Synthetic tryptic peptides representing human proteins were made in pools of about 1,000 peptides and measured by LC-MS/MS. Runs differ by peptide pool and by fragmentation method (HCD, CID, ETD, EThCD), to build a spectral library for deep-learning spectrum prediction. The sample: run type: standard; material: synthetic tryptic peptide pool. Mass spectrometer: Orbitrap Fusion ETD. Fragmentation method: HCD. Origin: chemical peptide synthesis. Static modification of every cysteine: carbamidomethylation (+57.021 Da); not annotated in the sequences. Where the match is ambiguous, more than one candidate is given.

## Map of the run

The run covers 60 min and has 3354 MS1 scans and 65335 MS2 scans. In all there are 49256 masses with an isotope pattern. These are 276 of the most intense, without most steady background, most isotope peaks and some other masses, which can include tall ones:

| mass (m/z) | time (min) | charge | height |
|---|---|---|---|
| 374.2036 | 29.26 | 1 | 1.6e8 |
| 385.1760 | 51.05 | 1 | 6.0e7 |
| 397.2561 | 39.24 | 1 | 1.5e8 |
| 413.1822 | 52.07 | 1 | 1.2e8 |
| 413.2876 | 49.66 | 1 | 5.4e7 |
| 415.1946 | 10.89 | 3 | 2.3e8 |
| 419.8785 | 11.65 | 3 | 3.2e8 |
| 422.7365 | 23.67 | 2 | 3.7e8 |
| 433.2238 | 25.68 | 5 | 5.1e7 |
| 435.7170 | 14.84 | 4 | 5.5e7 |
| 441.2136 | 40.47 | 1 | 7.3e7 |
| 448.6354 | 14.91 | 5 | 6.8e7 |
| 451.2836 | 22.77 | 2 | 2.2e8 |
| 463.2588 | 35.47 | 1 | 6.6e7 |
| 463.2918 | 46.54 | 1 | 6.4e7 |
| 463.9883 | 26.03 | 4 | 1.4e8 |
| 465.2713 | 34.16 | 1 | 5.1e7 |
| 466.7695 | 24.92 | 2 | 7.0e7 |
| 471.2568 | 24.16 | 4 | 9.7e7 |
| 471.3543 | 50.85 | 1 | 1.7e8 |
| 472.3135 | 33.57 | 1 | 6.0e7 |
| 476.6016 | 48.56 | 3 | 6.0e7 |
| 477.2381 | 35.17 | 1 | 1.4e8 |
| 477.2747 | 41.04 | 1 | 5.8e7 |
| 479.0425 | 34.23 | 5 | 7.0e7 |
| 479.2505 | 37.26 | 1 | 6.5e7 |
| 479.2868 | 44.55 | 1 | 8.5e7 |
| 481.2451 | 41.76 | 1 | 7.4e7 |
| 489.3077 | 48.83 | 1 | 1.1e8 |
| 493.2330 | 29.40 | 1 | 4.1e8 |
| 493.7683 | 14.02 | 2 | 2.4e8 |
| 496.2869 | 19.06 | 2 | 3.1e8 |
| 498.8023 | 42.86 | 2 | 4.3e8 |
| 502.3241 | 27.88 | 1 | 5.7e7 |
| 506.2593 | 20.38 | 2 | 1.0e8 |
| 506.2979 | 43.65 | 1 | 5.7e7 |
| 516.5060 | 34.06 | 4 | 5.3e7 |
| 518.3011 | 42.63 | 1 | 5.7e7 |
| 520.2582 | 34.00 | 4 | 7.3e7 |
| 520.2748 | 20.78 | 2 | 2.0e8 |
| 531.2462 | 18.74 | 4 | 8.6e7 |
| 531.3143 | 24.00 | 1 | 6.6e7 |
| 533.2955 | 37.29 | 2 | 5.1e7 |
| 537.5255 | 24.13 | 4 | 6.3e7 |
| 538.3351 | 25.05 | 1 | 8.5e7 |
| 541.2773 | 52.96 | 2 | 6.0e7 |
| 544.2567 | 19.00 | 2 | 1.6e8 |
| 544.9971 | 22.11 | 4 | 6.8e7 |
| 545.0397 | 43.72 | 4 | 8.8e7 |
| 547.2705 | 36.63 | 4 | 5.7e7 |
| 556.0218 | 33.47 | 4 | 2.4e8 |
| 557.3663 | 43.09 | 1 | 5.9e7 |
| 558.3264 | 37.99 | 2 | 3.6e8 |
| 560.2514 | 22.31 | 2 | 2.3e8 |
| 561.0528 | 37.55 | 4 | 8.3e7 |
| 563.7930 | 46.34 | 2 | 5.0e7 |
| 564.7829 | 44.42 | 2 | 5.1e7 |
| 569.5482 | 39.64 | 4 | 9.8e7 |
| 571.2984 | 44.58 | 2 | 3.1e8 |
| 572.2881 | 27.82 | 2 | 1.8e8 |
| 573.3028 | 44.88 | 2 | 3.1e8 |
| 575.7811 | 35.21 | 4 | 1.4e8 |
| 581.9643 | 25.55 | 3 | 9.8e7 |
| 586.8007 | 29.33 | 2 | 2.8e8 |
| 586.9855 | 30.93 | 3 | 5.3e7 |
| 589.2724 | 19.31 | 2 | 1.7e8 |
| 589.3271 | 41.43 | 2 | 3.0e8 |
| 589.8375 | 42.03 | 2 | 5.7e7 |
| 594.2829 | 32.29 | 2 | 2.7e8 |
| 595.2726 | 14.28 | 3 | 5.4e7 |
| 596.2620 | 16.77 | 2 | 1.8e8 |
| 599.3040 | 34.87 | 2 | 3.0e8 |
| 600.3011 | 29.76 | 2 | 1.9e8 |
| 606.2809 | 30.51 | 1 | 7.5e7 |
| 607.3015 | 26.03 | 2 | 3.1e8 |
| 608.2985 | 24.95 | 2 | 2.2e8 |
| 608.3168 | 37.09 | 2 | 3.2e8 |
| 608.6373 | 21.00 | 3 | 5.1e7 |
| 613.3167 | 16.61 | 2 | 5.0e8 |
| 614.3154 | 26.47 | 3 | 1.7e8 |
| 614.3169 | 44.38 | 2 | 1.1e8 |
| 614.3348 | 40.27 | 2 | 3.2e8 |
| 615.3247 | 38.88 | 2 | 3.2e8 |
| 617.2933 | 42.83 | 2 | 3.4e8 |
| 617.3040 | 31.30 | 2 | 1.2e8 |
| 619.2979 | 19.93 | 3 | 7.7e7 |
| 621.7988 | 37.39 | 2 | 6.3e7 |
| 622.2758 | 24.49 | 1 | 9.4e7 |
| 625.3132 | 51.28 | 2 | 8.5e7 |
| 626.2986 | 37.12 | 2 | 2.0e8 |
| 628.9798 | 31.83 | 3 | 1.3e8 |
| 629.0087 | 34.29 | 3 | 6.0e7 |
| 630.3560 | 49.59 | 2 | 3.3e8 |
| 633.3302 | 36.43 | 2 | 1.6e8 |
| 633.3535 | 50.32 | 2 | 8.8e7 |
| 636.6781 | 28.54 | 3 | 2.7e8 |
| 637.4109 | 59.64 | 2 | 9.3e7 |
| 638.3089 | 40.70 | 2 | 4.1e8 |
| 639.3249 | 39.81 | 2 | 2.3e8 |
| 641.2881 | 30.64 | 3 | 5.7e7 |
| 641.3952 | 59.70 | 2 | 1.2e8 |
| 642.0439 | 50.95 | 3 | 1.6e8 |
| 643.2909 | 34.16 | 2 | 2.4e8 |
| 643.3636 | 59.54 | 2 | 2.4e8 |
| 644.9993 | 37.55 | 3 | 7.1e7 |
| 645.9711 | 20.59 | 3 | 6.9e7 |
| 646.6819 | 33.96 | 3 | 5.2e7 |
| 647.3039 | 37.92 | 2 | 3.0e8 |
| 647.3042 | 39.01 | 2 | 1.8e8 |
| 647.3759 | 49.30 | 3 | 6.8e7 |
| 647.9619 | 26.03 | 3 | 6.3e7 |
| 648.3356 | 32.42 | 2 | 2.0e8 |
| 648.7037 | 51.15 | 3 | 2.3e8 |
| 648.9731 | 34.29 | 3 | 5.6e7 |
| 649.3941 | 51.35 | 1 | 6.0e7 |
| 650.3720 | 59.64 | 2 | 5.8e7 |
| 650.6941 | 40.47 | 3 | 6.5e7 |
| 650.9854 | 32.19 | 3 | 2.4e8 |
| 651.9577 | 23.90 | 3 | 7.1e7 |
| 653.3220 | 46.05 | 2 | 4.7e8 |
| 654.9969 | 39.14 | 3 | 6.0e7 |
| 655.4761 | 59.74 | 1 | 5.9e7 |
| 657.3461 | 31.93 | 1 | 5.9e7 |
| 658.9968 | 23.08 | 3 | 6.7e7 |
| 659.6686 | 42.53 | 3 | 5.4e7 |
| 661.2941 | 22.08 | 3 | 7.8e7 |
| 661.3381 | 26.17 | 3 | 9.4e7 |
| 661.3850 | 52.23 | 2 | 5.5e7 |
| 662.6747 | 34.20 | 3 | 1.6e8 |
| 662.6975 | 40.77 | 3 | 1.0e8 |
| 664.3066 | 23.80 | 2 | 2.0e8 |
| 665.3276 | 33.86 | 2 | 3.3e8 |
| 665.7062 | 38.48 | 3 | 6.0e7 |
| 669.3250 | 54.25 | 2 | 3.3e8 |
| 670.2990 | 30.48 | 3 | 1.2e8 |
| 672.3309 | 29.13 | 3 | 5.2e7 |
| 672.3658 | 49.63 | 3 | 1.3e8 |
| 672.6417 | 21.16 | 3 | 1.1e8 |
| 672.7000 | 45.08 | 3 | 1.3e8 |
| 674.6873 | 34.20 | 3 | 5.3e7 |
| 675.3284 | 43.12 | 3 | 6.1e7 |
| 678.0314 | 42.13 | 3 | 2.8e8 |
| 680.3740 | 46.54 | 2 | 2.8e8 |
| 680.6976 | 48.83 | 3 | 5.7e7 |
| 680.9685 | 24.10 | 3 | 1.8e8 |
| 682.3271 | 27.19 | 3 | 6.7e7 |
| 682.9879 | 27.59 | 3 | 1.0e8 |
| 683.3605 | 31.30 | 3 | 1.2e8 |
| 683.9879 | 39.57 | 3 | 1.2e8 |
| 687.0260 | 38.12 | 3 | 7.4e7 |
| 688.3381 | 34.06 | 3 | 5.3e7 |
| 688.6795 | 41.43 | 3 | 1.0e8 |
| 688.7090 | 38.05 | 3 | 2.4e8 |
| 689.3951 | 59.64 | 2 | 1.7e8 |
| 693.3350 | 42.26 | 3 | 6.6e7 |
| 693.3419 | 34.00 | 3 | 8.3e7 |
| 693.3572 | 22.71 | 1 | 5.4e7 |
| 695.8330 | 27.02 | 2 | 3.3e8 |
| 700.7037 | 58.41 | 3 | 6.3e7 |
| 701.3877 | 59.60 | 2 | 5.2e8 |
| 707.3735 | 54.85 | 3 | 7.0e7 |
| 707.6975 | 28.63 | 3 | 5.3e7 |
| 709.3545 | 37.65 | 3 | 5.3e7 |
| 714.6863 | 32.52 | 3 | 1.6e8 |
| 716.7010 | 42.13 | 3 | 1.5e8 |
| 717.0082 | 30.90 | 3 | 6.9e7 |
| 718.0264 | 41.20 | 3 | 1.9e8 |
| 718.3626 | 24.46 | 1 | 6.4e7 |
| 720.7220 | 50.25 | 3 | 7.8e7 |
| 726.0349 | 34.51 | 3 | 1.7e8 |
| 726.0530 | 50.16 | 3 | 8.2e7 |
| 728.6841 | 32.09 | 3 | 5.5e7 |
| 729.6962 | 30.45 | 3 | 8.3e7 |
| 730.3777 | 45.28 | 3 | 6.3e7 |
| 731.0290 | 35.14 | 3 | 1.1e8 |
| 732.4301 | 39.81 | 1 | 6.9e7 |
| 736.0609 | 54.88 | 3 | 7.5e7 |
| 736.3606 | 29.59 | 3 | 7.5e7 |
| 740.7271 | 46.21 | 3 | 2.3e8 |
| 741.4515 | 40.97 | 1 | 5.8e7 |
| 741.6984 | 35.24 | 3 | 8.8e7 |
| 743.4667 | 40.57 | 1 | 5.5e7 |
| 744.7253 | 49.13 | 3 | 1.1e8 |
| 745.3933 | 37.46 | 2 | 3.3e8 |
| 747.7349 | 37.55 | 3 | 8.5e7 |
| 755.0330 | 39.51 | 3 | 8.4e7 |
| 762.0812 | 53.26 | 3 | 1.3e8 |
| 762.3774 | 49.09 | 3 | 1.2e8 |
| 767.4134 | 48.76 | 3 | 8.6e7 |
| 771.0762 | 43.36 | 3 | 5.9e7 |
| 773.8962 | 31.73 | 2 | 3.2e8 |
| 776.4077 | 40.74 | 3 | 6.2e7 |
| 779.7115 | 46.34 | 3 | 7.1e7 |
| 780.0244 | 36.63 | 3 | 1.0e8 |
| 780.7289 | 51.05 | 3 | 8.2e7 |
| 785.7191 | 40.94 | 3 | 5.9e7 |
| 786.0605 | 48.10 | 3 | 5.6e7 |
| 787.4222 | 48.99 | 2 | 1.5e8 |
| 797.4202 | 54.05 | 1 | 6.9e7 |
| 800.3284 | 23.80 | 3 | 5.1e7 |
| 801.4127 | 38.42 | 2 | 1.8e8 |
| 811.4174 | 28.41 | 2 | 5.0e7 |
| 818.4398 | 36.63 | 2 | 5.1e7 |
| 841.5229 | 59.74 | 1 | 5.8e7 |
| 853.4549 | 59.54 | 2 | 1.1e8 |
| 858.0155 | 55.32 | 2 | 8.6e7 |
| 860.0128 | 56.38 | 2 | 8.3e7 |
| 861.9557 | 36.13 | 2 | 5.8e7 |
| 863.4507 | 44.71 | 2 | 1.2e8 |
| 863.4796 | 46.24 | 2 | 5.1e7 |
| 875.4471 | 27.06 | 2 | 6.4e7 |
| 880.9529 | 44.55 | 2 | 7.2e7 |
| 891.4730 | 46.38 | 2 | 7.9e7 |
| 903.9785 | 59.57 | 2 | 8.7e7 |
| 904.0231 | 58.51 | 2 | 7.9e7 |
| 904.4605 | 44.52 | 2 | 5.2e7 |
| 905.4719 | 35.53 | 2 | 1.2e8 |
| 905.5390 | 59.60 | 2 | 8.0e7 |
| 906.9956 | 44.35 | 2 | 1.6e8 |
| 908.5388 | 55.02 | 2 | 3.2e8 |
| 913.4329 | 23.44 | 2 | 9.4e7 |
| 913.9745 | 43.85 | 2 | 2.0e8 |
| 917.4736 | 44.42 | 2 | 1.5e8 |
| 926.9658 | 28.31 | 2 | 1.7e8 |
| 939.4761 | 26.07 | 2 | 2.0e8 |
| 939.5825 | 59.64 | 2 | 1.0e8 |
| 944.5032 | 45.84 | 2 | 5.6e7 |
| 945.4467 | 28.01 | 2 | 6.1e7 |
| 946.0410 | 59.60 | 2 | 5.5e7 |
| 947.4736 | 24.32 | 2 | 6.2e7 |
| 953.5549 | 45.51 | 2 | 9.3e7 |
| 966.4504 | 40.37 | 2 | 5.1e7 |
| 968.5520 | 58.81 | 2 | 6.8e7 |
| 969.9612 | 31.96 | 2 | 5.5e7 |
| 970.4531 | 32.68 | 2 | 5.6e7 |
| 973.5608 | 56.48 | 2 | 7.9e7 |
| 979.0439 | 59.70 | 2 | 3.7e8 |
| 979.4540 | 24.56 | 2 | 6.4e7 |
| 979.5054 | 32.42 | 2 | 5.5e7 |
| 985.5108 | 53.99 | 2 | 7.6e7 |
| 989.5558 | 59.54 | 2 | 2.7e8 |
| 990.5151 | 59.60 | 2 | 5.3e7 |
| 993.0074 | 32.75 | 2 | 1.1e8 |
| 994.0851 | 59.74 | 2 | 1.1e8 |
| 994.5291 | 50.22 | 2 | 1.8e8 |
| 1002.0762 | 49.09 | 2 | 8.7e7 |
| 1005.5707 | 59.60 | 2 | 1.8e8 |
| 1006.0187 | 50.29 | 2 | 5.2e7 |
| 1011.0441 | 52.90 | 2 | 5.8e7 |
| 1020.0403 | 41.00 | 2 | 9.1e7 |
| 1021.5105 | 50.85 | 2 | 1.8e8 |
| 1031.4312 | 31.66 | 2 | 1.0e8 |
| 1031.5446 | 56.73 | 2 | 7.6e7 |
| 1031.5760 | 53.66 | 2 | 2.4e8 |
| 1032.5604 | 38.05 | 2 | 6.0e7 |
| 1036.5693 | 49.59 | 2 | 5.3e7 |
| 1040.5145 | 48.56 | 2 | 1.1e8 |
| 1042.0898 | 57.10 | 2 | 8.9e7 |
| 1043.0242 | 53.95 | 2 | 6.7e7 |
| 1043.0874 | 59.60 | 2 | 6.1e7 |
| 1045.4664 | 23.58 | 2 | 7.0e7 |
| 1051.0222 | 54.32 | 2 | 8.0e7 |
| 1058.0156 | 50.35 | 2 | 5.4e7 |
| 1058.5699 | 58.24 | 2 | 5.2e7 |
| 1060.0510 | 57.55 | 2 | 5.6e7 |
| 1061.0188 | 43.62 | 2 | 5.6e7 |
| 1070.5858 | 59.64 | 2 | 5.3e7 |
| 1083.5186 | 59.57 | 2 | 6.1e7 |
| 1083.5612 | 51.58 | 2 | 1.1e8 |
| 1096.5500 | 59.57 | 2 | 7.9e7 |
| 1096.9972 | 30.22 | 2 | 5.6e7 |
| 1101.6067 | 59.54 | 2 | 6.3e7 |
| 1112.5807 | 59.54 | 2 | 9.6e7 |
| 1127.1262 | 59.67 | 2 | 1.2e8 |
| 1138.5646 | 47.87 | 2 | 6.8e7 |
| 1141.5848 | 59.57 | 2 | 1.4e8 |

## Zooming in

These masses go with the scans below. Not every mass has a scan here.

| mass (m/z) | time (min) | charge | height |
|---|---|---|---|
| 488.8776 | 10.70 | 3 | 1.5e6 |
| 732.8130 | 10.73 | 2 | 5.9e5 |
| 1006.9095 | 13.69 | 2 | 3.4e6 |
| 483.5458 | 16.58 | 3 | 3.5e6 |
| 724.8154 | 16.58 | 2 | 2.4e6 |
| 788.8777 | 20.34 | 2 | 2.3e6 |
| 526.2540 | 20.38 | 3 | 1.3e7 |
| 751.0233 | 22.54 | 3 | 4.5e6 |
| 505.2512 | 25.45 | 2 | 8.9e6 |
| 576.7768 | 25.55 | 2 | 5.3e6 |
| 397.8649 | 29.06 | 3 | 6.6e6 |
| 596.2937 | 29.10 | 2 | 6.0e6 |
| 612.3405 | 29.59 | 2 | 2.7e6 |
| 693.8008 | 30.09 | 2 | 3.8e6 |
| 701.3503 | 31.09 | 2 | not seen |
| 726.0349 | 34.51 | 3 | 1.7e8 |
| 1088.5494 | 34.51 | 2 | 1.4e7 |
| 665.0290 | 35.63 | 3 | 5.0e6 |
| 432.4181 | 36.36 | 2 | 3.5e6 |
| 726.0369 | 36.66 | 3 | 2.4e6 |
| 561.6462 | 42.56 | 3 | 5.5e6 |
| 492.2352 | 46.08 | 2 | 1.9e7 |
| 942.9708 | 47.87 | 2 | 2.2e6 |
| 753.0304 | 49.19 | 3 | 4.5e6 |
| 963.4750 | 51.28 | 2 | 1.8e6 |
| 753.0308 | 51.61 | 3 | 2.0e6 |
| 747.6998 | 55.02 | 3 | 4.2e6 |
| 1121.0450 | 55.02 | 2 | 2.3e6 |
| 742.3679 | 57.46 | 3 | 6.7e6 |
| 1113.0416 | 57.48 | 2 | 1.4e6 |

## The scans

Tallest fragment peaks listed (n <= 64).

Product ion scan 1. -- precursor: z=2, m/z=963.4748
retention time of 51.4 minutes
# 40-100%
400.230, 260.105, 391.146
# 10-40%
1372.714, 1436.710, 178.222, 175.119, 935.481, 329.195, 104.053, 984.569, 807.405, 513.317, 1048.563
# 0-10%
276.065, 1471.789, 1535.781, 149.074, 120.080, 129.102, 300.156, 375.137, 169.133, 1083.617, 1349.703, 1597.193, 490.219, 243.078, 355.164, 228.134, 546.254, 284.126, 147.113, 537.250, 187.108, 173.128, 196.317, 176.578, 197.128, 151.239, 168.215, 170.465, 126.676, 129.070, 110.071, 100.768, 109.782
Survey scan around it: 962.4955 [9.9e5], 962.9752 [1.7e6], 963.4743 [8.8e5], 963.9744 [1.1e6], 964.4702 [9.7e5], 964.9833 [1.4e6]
Ions assigned:
104.05 M immonium
120.08 F immonium
175.12 y1
187.11 VS internal
243.08 b2-NH3
260.11 b2
391.15 b3
400.23 y3
490.22 b4
513.32 y4
807.41 y6
935.48 y7
984.57 y8-CH4SO
1048.56 y8
1083.62 y9-CH4SO
1349.70 y11
1372.71 y12-CH4SO
1436.71 y12
1471.79 y13-CH4SO
1535.78 y13
Sequence: MQMVSSDVLQM(ox)FLPQR (prob. 0.90)

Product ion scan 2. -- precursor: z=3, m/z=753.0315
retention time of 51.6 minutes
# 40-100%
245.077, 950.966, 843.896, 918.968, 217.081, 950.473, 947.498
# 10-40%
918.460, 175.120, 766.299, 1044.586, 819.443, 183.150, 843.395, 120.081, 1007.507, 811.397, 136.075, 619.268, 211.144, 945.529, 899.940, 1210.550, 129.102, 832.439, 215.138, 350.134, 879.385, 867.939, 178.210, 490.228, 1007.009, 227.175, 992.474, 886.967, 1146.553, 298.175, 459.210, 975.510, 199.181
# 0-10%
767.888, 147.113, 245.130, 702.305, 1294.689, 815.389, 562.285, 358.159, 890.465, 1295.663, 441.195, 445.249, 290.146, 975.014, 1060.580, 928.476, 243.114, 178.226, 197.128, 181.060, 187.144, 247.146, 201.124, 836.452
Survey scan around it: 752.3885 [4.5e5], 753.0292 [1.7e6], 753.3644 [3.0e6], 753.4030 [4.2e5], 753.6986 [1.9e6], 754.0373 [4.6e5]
Ions assigned:
175.12 y1
217.08 a2
245.08 b2
290.15 y2
358.16 b3
441.20 b4-H2O
445.25 SMLL internal
459.21 b4
490.23 y4
619.27 y5
702.31 y6-CH4SO
766.30 y6
811.40 b14-NH3++
815.39 y7-CH4SO
843.40 y14++
843.90 y14++ 13C
867.94 y15-CH4SO++
879.39 y7
899.94 y15++
918.46 y16-CH4SO++
918.97 y16-CH4SO++ 13C
928.48 y8-CH4SO
950.47 y16++
950.97 y16++ 13C
975.01 y17-CH4SO++
975.51 y17-CH4SO++ 13C
992.47 y8
1007.01 y17++
1007.51 y17++ 13C
1146.55 y10-CH4SO
1210.55 y10
Sequence: DEITLSM(ox)LKSMLLM(ox)EAEDR (prob. 0.90); DEITLSMLKSM(ox)LLM(ox)EAEDR (prob. 0.10)
Positional isomers that this scan does not fully resolve.

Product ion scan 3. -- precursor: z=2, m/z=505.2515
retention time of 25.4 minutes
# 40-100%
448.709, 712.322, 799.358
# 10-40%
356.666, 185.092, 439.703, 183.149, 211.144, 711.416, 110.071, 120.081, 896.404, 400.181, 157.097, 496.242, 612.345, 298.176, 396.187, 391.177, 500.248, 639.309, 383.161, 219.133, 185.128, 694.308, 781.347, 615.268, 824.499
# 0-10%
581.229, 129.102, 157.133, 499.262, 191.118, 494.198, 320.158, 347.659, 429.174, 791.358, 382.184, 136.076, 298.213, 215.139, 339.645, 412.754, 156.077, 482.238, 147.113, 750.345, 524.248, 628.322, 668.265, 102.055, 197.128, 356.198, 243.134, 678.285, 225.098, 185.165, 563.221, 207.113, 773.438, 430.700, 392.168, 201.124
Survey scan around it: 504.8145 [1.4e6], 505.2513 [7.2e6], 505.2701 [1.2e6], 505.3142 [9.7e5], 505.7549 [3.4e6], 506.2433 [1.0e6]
Ions assigned:
110.07 H immonium
157.10 PS-CO internal
183.15 a2
185.09 PS internal
201.12 y2-H2O
211.14 b2
219.13 y2
225.10 HS internal
298.18 b3
347.66 y7-H2O++
356.67 y7++
391.18 y8-H2O++
396.19 b8++
400.18 y8++
430.70 b9-H2O++
439.70 b9++
448.71 y9++
482.24 y5-H2O
494.20 PDSGH internal
496.24 precursor-H2O++
500.25 y5
581.23 PDSGHS internal
615.27 y6
694.31 y7-H2O
712.32 y7
781.35 y8-H2O
799.36 y8
896.40 y9
Sequence: LPSPDSGHSL (prob. 0.99)

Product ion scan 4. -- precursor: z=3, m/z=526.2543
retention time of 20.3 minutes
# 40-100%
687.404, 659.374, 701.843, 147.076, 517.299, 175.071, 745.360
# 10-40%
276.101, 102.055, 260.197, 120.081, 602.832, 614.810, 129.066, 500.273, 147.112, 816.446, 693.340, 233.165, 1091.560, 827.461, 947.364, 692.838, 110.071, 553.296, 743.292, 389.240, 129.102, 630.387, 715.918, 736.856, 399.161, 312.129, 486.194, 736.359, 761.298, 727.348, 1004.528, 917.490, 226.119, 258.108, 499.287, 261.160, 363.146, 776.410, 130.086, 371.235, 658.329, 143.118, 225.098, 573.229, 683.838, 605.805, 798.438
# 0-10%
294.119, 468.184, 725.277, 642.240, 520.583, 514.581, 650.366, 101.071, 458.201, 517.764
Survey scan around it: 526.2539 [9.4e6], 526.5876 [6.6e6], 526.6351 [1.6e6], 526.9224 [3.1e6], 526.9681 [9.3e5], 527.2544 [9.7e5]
Ions assigned:
101.07 Q immonium
102.06 E immonium
110.07 H immonium
129.10 y1-H2O
130.09 y1-NH3
147.08 a2
147.11 y1
175.07 b2
225.10 SH internal
258.11 QE internal
260.20 y2
294.12 SSH-H2O internal
312.13 SSH internal
389.24 y3
399.16 SSSH internal
458.20 a5
468.18 b5-H2O
486.19 b5
499.29 y4-H2O
500.27 y4-NH3
517.30 y4
520.58 precursor-NH3+++
573.23 b6
605.81 y11-H2O++
614.81 y11++
630.39 y5
642.24 b7-H2O
658.33 y12++
687.40 y6
692.84 y13-H2O++
693.34 y13-NH3++
701.84 y13++
736.36 y14-H2O++
736.86 y14-NH3++
743.29 b8-H2O
745.36 y14++
761.30 b8
798.44 y7-H2O
816.45 y7
917.49 y8
947.36 b10
1004.53 y9
1091.56 y10
Sequence: SSSSHSSTEGLQELK (prob. 0.99)

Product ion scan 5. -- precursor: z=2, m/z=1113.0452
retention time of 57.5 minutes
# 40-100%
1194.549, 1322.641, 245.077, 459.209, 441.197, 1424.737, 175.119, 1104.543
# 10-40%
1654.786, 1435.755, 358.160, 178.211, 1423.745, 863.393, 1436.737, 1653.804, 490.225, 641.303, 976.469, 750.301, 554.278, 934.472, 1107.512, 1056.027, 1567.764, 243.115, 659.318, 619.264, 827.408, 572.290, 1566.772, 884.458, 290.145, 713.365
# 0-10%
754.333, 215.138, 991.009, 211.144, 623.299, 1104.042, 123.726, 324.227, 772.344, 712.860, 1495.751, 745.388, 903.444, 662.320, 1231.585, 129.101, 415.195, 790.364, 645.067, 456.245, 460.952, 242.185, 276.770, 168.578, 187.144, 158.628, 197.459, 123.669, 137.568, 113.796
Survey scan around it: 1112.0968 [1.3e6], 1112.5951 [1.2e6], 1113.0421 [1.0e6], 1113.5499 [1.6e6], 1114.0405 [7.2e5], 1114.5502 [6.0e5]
Compared with scan 2, this peptide measures about 32.00 Da lighter. Recurring here: that scan's b2, b3, b4, y1, y2, y4 and y5. Shifted by that mass, divided by the ion's charge: scan 2's y14++ to 827.41, y16++ to 934.47, y17++ to 991.01.
Ions assigned:
175.12 y1
187.14 IT-CO internal
215.14 IT internal
242.19 LK internal
245.08 b2
290.15 y2
358.16 b3
441.20 b4-H2O
459.21 b4
490.23 y4
572.29 b5
619.26 y5
641.30 b6-H2O
659.32 b6
750.30 y6
772.34 b7-H2O
790.36 b7
827.41 y14++
863.39 y7
903.44 b8
934.47 y16++
976.47 y8
991.01 y17++
1104.04 precursor-H2O++
1104.54 precursor-NH3++
1107.51 y9
1194.55 y10
1231.59 b11-H2O
1322.64 y11
1435.76 y12
1436.74 y12 13C
1566.77 y13
1653.80 y14
1654.79 y14 13C
Sequence: DEITLSMLKSMLLMEAEDR (prob. 0.99)

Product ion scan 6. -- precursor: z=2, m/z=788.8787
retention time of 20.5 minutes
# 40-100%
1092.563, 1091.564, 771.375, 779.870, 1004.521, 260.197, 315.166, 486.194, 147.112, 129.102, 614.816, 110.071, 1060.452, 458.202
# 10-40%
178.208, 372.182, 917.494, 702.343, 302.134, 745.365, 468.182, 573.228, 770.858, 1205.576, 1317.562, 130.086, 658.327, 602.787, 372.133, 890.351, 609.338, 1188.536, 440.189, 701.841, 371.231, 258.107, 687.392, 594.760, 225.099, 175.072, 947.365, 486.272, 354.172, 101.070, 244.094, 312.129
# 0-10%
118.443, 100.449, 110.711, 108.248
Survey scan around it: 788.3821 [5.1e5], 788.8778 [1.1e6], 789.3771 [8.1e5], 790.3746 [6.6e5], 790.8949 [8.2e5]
Same neutral mass as scan 4, at another charge and at about the same time. The peaks in common include that scan's y6, y8, y9, y10, y11++, y12++, y13++ and y14++.
Ions assigned:
101.07 Q immonium
110.07 H immonium
129.10 y1-H2O
130.09 y1-NH3
147.11 y1
175.07 b2
225.10 SH internal
244.09 b3-H2O
258.11 QE internal
260.20 y2
312.13 SSH internal
371.23 y3-H2O
458.20 a5
468.18 b5-H2O
486.19 b5
573.23 b6
594.76 b12++
614.82 y11++
658.33 y12++
687.39 y6
701.84 y13++
702.34 y13++ 13C
745.37 y14++
779.87 precursor-H2O++
890.35 b9
917.49 y8
947.37 b10
1004.52 y9
1060.45 b11
1091.56 y10
1092.56 y10 13C
1188.54 b12
1317.56 b13
Sequence: SSSSHSSTEGLQELK (prob. 0.99)

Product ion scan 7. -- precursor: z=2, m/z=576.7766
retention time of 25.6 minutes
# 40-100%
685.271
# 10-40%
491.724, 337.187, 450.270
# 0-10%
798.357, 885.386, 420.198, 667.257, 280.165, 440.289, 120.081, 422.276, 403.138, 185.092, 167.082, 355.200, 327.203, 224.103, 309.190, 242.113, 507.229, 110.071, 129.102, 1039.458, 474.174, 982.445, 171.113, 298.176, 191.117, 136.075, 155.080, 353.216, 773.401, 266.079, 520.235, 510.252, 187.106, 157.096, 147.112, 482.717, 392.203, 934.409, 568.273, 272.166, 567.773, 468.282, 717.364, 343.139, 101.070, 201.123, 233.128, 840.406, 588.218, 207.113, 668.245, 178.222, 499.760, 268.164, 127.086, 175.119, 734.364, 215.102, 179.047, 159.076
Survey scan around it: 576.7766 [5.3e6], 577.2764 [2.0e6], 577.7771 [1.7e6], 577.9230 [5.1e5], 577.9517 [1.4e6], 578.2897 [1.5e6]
Ions assigned:
110.07 H immonium
127.09 GP-CO internal
155.08 GP internal
157.10 PS-CO internal
167.08 PS-H2O internal
171.11 b2
179.05 y1
185.09 PS internal
201.12 SI internal
224.10 GPS-H2O internal
242.11 GPS internal
266.08 y2
268.16 b3
280.17 PSI-H2O internal
298.18 PSI internal
327.20 a4
337.19 b4-H2O
343.14 y6++
355.20 b4
403.14 y3
420.20 PNAH internal
440.29 a5
450.27 b5-H2O
468.28 b5
474.17 y4
482.72 y9-H2O++
491.72 y9++
507.23 PNAHS internal
520.24 y10++
567.77 precursor-H2O++
568.27 precursor-H2O++ 13C
588.22 y5
667.26 y6-H2O
668.25 y6-NH3
685.27 y6
798.36 y7
885.39 y8
982.45 y9
1039.46 y10
Sequence: LGPSIPNAHSC (prob. 0.99)

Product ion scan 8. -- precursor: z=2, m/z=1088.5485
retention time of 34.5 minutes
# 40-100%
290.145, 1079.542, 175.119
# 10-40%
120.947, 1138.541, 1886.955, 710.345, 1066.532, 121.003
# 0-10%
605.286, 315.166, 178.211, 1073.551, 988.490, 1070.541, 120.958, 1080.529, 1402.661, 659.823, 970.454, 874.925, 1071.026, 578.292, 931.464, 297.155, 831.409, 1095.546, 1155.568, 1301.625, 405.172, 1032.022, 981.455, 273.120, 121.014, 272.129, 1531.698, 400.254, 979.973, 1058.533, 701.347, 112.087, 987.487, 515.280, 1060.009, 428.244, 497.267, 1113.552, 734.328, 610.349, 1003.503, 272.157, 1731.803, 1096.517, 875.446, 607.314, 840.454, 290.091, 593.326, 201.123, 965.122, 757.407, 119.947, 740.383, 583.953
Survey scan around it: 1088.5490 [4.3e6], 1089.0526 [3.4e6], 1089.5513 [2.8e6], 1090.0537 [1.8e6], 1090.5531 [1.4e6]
Ions assigned:
112.09 R-NH3 immonium
175.12 y1
201.12 b2
273.12 y2-NH3
290.15 y2
297.16 b3-H2O
315.17 b3
400.25 a4
405.17 y3
428.24 b4
497.27 b5-H2O
515.28 b5
578.29 y10++
605.29 y5
610.35 b6-H2O
659.82 y11++
701.35 y12-H2O++
710.35 y12++
734.33 y6
740.38 b7-NH3
757.41 b7
831.41 y14++
840.45 b8-H2O
874.93 y15++
931.46 y16++
970.45 y8-NH3
979.97 y17-NH3++
987.49 y8
988.49 y17++
1003.50 b9-H2O
1058.53 y9
1079.54 precursor-H2O++
1138.54 y10-NH3
1155.57 y10
1301.63 y11-NH3
1402.66 y12-NH3
1531.70 y13-NH3
1731.80 y15-NH3
1886.96 b17
Sequence: LSNLSLETYPAPRESLDDR (prob. 0.99)

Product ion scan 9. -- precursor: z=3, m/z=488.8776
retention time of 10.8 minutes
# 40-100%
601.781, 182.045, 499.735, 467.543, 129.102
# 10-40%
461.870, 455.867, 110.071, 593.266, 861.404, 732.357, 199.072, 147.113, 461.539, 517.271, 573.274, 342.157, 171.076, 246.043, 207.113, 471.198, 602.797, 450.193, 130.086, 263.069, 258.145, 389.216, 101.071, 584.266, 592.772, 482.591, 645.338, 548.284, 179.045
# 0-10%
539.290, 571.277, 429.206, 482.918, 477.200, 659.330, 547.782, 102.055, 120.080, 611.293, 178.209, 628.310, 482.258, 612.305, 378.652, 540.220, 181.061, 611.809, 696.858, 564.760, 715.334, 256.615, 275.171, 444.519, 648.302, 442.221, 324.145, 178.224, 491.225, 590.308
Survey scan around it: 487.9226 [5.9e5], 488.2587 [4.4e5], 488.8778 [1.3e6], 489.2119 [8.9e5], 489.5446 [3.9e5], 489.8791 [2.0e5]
Ions assigned:
101.07 Q immonium
102.06 E immonium
110.07 H immonium
120.08 F immonium
129.10 y1-H2O
130.09 y1-NH3
147.11 y1
199.07 b2-CH4SO
258.15 y2-NH3
263.07 b2
275.17 y2
342.16 GFH internal
389.22 y3
467.54 precursor-CH4SO+++
471.20 GFHE internal
491.23 y8-NH3++
499.74 y8++
517.27 y4
540.22 b5-CH4SO
564.76 y9-NH3++
573.27 y9++
592.77 y10-H2O++
593.27 y10-NH3++
601.78 y10++
628.31 y5-NH3
645.34 y5
715.33 y6-NH3
732.36 y6
861.40 y7
Sequence: DM(ox)GFHESQQNQK (prob. 0.99)

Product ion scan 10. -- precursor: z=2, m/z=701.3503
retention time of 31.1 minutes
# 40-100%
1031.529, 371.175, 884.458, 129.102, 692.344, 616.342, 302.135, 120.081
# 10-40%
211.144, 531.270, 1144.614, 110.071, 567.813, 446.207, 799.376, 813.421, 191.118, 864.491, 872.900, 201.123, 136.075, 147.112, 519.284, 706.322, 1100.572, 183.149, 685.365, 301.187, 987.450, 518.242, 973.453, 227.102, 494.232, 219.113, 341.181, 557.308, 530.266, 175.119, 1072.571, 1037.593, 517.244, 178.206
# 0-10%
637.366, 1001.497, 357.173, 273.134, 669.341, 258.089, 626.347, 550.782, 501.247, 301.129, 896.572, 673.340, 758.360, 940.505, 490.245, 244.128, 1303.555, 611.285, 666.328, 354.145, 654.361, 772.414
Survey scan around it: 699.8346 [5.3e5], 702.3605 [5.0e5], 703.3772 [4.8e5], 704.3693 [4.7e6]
Ions assigned:
120.08 F immonium
183.15 PL-CO internal
191.12 FA-CO internal
211.14 PL internal
219.11 FA internal
227.10 PE internal
258.09 b2
302.14 y3
371.18 b3
490.25 a4
501.25 b8++
518.24 b4
550.78 b9++
557.31 y5
685.37 y6
692.34 precursor-H2O++
813.42 y7
884.46 y8
1001.50 b8
1031.53 y9
1072.57 a9
1100.57 b9
1144.61 y10
Sequence: CPLFAQQRVPEG (prob. 0.99)

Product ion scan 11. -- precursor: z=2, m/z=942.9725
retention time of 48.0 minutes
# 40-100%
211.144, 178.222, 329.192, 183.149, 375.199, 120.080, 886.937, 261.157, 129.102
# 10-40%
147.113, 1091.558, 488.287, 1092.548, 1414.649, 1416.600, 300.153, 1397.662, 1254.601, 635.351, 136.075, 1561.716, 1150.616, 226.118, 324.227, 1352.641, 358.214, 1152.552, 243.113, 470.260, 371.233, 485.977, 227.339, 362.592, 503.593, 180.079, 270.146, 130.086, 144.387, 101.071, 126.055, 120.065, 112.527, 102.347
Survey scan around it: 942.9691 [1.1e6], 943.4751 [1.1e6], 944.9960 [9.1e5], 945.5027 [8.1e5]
Ions assigned:
101.07 Q immonium
120.08 F immonium
129.10 y1-H2O
130.09 y1-NH3
136.08 Y immonium
147.11 y1
183.15 a2
211.14 b2
243.11 GGQ internal
261.16 y2
324.23 b3
358.21 PLF internal
375.20 y3
488.29 y4
635.35 y5
1091.56 y10
1092.55 y10 13C
1254.60 y11
1397.66 b12
1414.65 y12
1561.72 y13
Sequence: LPLFCYGGQDVFLNNK (prob. 0.99)

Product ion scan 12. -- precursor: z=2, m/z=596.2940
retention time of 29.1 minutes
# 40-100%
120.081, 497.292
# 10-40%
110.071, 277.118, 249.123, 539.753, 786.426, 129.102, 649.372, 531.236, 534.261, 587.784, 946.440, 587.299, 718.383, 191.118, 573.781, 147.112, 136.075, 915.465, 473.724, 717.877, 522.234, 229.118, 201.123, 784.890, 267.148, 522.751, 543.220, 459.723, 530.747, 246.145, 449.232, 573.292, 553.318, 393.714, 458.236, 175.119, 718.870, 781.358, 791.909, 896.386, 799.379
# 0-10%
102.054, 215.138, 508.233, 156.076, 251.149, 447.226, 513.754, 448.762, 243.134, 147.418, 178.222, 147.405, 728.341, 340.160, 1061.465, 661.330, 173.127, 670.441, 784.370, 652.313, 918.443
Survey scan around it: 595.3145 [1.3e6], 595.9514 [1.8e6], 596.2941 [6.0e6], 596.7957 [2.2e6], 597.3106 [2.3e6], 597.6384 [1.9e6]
Ions assigned:
102.05 E immonium
110.07 H immonium
120.08 F immonium
229.12 y2-NH3
246.15 y2
249.12 a2
277.12 b2
393.71 y7++
447.23 y4-NH3
449.23 y8-H2O++
458.24 y8++
473.72 b8++
513.75 y9-H2O++
522.23 b9-NH3++
522.75 y9++
530.75 b9++
543.22 b4
587.78 precursor-NH3++
649.37 y6
728.34 b6
781.36 b7-H2O
786.43 y7
799.38 b7
915.47 y8
918.44 a8
946.44 b8
Sequence: FEEHGKAFNL (prob. 0.99)

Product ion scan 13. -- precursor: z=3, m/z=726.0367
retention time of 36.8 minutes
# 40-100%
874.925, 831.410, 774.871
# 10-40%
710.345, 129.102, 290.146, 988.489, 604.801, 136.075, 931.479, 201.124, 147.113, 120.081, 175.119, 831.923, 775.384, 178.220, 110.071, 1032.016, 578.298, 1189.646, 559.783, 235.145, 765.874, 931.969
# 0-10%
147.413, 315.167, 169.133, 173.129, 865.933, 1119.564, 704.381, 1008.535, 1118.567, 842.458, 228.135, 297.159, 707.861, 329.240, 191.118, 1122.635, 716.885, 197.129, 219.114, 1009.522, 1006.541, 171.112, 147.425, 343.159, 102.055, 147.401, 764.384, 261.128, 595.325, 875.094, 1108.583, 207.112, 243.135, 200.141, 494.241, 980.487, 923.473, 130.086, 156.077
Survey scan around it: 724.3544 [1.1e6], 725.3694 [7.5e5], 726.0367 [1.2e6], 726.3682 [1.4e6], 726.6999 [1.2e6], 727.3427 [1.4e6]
Same neutral mass as scan 8, in a different charge state, but 2 min later. The peaks in common include scan 8's y1, y2, y10++, y12++, y14++, y15++, y16++ and y17++.
Ions assigned:
102.06 E immonium
136.08 Y immonium
173.13 a2
175.12 y1
200.14 NL-CO internal
201.12 b2
228.14 NL internal
243.14 LE internal
261.13 YP internal
290.15 y2
297.16 b3-H2O
315.17 b3
494.24 y8++
578.30 y10++
710.35 y12++
765.87 y13-H2O++
774.87 y13++
775.38 y13++ 13C
831.41 y14++
831.92 y14++ 13C
865.93 y15-H2O++
874.93 y15++
931.48 y16++
931.97 y16++ 13C
988.49 y17++
1032.02 y18++
1118.57 b10
1119.56 b10 13C
Sequence: LSNLSLETYPAPRESLDDR (prob. 0.99)

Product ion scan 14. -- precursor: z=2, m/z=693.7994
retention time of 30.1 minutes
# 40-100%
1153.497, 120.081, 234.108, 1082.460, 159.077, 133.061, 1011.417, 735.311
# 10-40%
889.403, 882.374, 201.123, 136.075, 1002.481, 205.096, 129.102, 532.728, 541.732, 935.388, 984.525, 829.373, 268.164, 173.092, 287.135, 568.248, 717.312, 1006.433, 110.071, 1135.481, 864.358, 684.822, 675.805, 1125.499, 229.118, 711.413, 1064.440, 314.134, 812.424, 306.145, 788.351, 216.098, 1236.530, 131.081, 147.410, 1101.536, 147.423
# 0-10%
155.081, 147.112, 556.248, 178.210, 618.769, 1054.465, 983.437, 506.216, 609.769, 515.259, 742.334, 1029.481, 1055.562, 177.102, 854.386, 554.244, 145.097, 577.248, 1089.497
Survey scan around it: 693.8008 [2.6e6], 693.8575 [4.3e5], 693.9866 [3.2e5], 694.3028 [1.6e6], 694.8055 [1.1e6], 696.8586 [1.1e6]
Ions assigned:
110.07 H immonium
120.08 F immonium
131.08 GT-CO internal
133.06 y2
136.08 Y immonium
145.10 AT-CO internal
155.08 AT-H2O internal
159.08 GT internal
173.09 AT internal
177.10 a2
205.10 b2
216.10 y3-H2O
234.11 y3
287.14 y4-H2O
306.15 b3
506.22 b8++
532.73 b9-H2O++
541.73 b9++
568.25 b10-H2O++
577.25 b10++
618.77 b11-H2O++
735.31 b6
854.39 a7
864.36 b7-H2O
882.37 b7
983.44 a8
1011.42 b8
1054.47 a9
1064.44 b9-H2O
1082.46 b9
1125.50 a10
1135.48 b10-H2O
1153.50 b10
1236.53 b11-H2O
Sequence: FGTYEHFEAATGG (prob. 0.99)

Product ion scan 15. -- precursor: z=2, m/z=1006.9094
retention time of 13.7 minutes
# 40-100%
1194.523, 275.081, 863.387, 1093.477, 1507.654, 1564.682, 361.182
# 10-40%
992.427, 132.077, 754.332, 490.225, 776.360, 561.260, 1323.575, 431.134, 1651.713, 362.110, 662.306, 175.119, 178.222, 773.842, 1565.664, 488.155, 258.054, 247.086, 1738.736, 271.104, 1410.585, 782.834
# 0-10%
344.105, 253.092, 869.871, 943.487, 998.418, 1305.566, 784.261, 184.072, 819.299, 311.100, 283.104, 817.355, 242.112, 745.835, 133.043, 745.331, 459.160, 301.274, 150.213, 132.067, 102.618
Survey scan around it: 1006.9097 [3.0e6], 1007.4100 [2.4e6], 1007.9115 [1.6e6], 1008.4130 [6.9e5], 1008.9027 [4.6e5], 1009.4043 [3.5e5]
Ions assigned:
133.04 C(cam) immonium
175.12 y1
242.11 SGP internal
247.09 a2
258.05 b2-NH3
275.08 b2
344.11 b3-H2O
361.18 y3
362.11 b3
431.13 b4-H2O
488.16 b5-H2O
490.23 y4
561.26 y5
662.31 y6
745.33 y14-H2O++
745.84 y14-H2O++ 13C
754.33 y14++
773.84 y15-H2O++
776.36 y7
782.83 y15++
817.36 y16-H2O++
819.30 b8
863.39 y8
869.87 y17++
992.43 y9
998.42 precursor-NH3++
1093.48 y10
1194.52 y11
1305.57 y12-H2O
1323.58 y12
1410.59 y13
1507.65 y14
1564.68 y15
1565.66 y15 13C
1651.71 y16
1738.74 y17
Sequence: NCSSGPSETTESNTAEGER (prob. 0.99)

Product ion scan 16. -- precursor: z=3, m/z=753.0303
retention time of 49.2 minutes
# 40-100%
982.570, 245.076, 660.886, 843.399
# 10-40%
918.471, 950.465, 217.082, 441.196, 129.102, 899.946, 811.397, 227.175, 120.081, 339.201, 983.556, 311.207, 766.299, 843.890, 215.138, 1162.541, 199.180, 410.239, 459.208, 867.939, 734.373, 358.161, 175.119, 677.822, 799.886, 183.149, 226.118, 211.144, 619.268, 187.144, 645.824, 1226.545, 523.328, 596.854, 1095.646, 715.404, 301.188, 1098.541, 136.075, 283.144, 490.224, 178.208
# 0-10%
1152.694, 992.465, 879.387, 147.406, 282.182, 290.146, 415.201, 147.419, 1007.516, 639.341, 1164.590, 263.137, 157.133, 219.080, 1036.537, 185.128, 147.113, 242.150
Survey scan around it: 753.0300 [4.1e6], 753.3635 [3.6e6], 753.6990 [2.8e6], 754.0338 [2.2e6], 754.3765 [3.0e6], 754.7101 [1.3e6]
The same precursor as scan 2, but 2 min earlier. A modification may sit on another residue here, which would move the fragments between the two sites. The peaks in common include that scan's y4, y5, y6, y7, y8, y14++, y15++ and y16++.
Ions assigned:
175.12 y1
217.08 a2
245.08 b2
290.15 y2
358.16 b3
441.20 b4-H2O
459.21 b4
490.22 y4
619.27 y5
645.82 y11-CH4SO++
677.82 y11++
766.30 y6
799.89 y13++
811.40 b14-NH3++
843.40 y14++
843.89 y14++ 13C
867.94 y15-CH4SO++
879.39 y7
899.95 y15++
918.47 y16-CH4SO++
950.47 y16++
992.47 y8
1162.54 y10-CH4SO
1226.55 y10
Sequence: DEITLSMLKSM(ox)LLM(ox)EAEDR (prob. 0.98)

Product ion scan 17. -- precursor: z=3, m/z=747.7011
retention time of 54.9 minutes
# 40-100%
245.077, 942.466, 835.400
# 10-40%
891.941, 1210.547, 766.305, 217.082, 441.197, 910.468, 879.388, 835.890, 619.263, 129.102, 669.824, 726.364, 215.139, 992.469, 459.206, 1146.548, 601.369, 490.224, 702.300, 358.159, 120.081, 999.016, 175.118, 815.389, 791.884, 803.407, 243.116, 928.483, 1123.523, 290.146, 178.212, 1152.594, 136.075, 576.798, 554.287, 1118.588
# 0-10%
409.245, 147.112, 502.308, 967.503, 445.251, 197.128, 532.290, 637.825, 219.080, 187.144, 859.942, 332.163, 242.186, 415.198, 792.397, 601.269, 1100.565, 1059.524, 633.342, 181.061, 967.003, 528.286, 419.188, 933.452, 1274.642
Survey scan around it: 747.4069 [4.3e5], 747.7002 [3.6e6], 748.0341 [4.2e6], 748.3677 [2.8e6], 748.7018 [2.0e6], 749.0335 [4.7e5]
Relative to scan 16, this peptide measures about 15.99 Da lighter. The peaks in common include that scan's b4, y1, y2, y4, y5, y6, y7 and y8. Moved by the same mass, divided by the ion's charge: that scan's y10 to 1210.55, y11++ to 669.82, y13++ to 791.88, y14++ to 835.40, y15++ to 891.94.
Ions assigned:
175.12 y1
187.14 IT-CO internal
197.13 IT-H2O internal
215.14 IT internal
217.08 a2
219.08 SM internal
242.19 LK internal
245.08 b2
290.15 y2
332.16 LSM internal
358.16 b3
419.19 y3
441.20 b4-H2O
445.25 LSML internal
459.21 b4
490.22 y4
554.29 b5-H2O
619.26 y5
637.83 y11-CH4SO++
669.82 y11++
702.30 y6-CH4SO
726.36 y12++
766.31 y6
791.88 y13++
792.40 y13++ 13C
803.41 b14-NH3++
815.39 y7-CH4SO
835.40 y14++
835.89 y14++ 13C
859.94 y15-CH4SO++
879.39 y7
891.94 y15++
910.47 y16-CH4SO++
928.48 y8-CH4SO
933.45 y16-H2O++
942.47 y16++
967.00 y17-CH4SO++
967.50 y17-CH4SO++ 13C
992.47 y8
999.02 y17++
1059.52 y9-CH4SO
1100.57 b10-H2O
1118.59 b10
1123.52 y9
1146.55 y10-CH4SO
1210.55 y10
1274.64 y11-CH4SO
Sequence: DEITLSMLKSMLLM(ox)EAEDR (prob. 0.99)

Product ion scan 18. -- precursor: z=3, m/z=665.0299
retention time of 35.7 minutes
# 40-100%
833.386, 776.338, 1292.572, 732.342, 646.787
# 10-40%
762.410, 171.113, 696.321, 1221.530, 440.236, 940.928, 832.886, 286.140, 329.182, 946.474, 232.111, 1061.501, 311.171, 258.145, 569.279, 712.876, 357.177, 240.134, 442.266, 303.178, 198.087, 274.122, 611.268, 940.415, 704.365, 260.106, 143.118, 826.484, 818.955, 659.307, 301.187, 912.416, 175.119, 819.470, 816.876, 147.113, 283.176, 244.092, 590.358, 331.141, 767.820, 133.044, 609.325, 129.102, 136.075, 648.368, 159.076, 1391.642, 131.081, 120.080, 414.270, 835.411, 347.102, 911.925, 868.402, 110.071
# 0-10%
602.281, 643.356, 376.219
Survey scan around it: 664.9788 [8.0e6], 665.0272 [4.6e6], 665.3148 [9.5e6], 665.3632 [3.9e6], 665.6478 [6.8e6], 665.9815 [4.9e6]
Ions assigned:
110.07 H immonium
129.10 y1-H2O
143.12 a2
147.11 y1
171.11 b2
244.09 GDA internal
258.15 a3
286.14 b3
329.18 a4
357.18 b4
376.22 y3
704.37 y12-NH3++
712.88 y12++
762.41 y13++
818.96 y14++
819.47 y14++ 13C
826.48 y7
Sequence: LGDALVENNQLHVTLTQK (prob. 0.99)

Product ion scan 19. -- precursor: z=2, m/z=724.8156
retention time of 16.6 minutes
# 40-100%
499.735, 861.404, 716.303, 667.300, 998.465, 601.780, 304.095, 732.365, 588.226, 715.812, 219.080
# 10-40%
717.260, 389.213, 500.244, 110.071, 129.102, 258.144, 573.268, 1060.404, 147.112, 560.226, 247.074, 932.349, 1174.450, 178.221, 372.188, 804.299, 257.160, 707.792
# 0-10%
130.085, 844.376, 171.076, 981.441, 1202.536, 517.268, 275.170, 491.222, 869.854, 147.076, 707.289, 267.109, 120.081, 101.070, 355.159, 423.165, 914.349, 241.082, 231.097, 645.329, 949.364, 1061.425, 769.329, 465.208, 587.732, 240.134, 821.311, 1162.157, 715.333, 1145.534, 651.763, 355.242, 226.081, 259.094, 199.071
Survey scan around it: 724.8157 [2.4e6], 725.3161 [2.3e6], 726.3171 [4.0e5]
Against scan 9, this peptide measures about 15.99 Da lighter. Recurring here: that scan's y3, y4, y5, y6, y7, y8++, y9++ and y10++. Shifted by that mass: scan 9's b2 to 247.07.
Ions assigned:
101.07 Q immonium
110.07 H immonium
120.08 F immonium
129.10 y1-H2O
130.09 y1-NH3
147.11 y1
219.08 a2
247.07 b2
257.16 y2-H2O
258.14 y2-NH3
267.11 HE internal
275.17 y2
304.10 b3
372.19 y3-NH3
389.21 y3
491.22 y8-NH3++
499.74 y8++
500.24 y4-NH3
517.27 y4
560.23 a5
573.27 y9++
587.73 b10++
588.23 b5
601.78 y10++
645.33 y5
651.76 b11++
667.30 y11++
715.33 y6-NH3
715.81 precursor-H2O++
716.30 precursor-NH3++
717.26 b6
732.37 y6
804.30 b7
844.38 y7-NH3
861.40 y7
914.35 b8-H2O
932.35 b8
981.44 y8-NH3
998.47 y8
1060.40 b9
1061.43 b9 13C
1145.53 y9
1174.45 b10
1202.54 y10
Sequence: DMGFHESQQNQK (prob. 0.99)

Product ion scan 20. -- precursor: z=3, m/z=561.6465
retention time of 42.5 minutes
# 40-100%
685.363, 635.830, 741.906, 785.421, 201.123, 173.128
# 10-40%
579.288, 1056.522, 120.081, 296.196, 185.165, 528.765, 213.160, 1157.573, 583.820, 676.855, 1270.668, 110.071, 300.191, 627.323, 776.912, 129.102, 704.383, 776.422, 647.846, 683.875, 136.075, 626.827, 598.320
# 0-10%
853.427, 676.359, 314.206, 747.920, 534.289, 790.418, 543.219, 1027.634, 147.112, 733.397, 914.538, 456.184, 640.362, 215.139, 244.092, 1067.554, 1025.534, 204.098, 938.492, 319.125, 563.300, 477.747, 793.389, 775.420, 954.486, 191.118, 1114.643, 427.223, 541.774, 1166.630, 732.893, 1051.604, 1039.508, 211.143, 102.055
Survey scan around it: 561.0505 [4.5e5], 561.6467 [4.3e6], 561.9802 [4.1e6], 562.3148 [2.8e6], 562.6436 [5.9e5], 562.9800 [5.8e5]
Ions assigned:
110.07 H immonium
120.08 F immonium
173.13 a2
185.17 IV-CO internal
201.12 b2
204.10 y2
213.16 IV internal
215.14 LT internal
244.09 DQ internal
296.20 b3-H2O
300.19 SIV internal
314.21 b3
319.13 y3
456.18 y4
528.77 y9++
543.22 y5
579.29 y10++
626.83 y11-H2O++
627.32 y11-NH3++
635.83 y11++
676.36 y12-H2O++
676.86 y12-NH3++
685.36 y12++
733.40 y13-NH3++
741.91 y13++
776.42 y14-H2O++
776.91 y14-NH3++
785.42 y14++
1027.63 b9
1056.52 y9
1157.57 y10
Sequence: LSIVLTPRFLSHDQG (prob. 0.99)

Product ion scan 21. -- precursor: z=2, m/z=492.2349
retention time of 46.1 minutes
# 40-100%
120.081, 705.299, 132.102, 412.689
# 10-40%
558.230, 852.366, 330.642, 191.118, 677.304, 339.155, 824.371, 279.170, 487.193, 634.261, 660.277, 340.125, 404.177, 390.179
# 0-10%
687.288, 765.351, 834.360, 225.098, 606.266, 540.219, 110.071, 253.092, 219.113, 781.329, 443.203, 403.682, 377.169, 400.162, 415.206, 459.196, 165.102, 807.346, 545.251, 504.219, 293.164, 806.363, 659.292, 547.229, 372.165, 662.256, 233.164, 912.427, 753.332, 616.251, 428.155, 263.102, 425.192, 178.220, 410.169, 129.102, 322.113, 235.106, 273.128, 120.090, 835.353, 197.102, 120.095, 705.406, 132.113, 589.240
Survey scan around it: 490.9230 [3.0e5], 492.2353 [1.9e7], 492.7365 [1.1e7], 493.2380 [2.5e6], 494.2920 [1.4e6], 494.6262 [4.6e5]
Ions assigned:
110.07 H immonium
120.08 F immonium
132.10 y1
191.12 a2
197.10 SH-CO internal
219.11 b2
225.10 SH internal
235.11 FS internal
253.09 HD internal
263.10 DF internal
279.17 y2
322.11 SHD-H2O internal
340.13 SHD internal
372.17 FSH internal
400.16 HDF internal
410.17 DFF internal
415.21 a4
425.19 b4-H2O
443.20 b4
487.19 FSHD internal
540.22 b5-H2O
547.23 HDFF internal
558.23 b5
677.30 a6
687.29 b6-H2O
705.30 b6
765.35 y6
824.37 a7
834.36 b7-H2O
835.35 b7-H2O 13C
852.37 b7
912.43 y7
Sequence: AFSHDFFL (prob. 0.99)

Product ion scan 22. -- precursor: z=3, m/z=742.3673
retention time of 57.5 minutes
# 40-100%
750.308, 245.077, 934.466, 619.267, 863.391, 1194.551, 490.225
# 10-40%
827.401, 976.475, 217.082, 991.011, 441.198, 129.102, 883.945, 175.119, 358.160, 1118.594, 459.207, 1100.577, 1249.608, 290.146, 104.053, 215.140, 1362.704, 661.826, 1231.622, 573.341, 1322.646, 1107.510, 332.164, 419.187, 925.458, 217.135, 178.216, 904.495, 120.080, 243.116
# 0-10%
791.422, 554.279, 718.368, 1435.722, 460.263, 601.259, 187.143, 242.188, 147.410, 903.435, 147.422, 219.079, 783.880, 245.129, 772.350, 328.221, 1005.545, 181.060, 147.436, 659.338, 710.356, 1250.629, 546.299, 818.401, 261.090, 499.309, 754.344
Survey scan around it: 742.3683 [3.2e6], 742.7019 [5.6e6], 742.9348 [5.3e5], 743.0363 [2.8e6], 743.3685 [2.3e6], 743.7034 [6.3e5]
Same neutral mass as scan 5, at another charge and at about the same time. Shared peaks include that scan's y7, y8, y9, y10, y11, y14++, y16++ and y17++.
Ions assigned:
104.05 M immonium
175.12 y1
187.14 IT-CO internal
215.14 IT internal
217.08 a2
217.14 ML-CO internal
219.08 SM internal
242.19 LK internal
245.08 b2
245.13 ML internal
261.09 ME internal
290.15 y2
328.22 ITL internal
332.16 LSM internal
358.16 b3
419.19 y3
441.20 b4-H2O
459.21 b4
460.26 SMLK internal
490.23 y4
601.26 y5-H2O
619.27 y5
661.83 y11++
718.37 y12++
750.31 y6
772.35 b7-H2O
783.88 y13++
818.40 y14-H2O++
827.40 y14++
863.39 y7
883.95 y15++
925.46 y16-H2O++
934.47 y16++
976.48 y8
991.01 y17++
1107.51 y9
1194.55 y10
1249.61 b11
1250.63 b11 13C
1322.65 y11
1362.70 b12
1435.72 y12
Sequence: DEITLSMLKSMLLMEAEDR (prob. 0.99)

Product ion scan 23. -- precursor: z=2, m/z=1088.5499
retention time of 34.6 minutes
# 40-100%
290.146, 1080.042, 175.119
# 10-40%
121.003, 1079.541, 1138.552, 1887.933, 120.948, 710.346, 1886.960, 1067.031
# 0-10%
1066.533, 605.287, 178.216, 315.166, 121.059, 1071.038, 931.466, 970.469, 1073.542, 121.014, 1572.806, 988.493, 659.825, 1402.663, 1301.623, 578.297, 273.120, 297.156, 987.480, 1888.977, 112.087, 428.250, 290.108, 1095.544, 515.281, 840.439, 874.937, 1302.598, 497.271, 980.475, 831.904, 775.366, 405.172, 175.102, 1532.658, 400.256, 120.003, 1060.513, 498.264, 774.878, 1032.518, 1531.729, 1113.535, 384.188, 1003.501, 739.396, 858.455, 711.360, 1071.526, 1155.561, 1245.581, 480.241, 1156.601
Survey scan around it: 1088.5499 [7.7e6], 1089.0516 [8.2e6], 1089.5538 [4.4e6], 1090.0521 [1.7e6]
Same precursor as scan 8 and at about the same time. The peaks in common include scan 8's y8, y10, y10++, y11++, y12++, y15++, y16++ and y17++.
Ions assigned:
112.09 R-NH3 immonium
175.12 y1
273.12 y2-NH3
290.15 y2
297.16 b3-H2O
315.17 b3
400.26 a4
405.17 y3
428.25 b4
497.27 b5-H2O
515.28 b5
578.30 y10++
605.29 y5
659.83 y11++
710.35 y12++
739.40 b7-H2O
774.88 y13++
840.44 b8-H2O
858.46 b8
874.94 y15++
931.47 y16++
970.47 y8-NH3
987.48 y8
988.49 y17++
1003.50 b9-H2O
1079.54 precursor-H2O++
1080.04 precursor-NH3++
1138.55 y10-NH3
1155.56 y10
1301.62 y11-NH3
1402.66 y12-NH3
1886.96 b17
1887.93 b17 13C
Sequence: LSNLSLETYPAPRESLDDR (prob. 0.99)

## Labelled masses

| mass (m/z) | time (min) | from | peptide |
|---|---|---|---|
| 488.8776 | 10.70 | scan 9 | DM(ox)GFHESQQNQK |
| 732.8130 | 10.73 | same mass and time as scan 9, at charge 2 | DM(ox)GFHESQQNQK |
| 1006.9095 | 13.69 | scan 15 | NCSSGPSETTESNTAEGER |
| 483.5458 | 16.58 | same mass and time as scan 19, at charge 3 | DMGFHESQQNQK |
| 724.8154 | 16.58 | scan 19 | DMGFHESQQNQK |
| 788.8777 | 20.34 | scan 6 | SSSSHSSTEGLQELK |
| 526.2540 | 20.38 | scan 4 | SSSSHSSTEGLQELK |
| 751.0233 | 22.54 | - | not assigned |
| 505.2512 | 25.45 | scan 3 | LPSPDSGHSL |
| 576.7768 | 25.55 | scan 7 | LGPSIPNAHSC |
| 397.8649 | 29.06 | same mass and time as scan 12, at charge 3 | FEEHGKAFNL |
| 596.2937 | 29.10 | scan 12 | FEEHGKAFNL |
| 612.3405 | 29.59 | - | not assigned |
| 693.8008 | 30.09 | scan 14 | FGTYEHFEAATGG |
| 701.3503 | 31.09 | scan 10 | CPLFAQQRVPEG |
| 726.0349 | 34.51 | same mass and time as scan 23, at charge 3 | LSNLSLETYPAPRESLDDR |
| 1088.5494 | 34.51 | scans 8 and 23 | LSNLSLETYPAPRESLDDR |
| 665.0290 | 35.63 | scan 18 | LGDALVENNQLHVTLTQK |
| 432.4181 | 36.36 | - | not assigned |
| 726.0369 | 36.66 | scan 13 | LSNLSLETYPAPRESLDDR |
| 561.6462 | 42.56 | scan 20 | LSIVLTPRFLSHDQG |
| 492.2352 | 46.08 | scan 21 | AFSHDFFL |
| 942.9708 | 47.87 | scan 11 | LPLFCYGGQDVFLNNK |
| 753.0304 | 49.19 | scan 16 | DEITLSMLKSM(ox)LLM(ox)EAEDR |
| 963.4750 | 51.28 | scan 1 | MQMVSSDVLQM(ox)FLPQR |
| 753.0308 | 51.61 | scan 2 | DEITLSM(ox)LKSMLLM(ox)EAEDR (site uncertain) |
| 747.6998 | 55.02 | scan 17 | DEITLSMLKSMLLM(ox)EAEDR |
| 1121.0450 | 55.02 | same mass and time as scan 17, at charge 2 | DEITLSMLKSMLLM(ox)EAEDR |
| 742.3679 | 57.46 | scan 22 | DEITLSMLKSMLLMEAEDR |
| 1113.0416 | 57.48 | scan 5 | DEITLSMLKSMLLMEAEDR |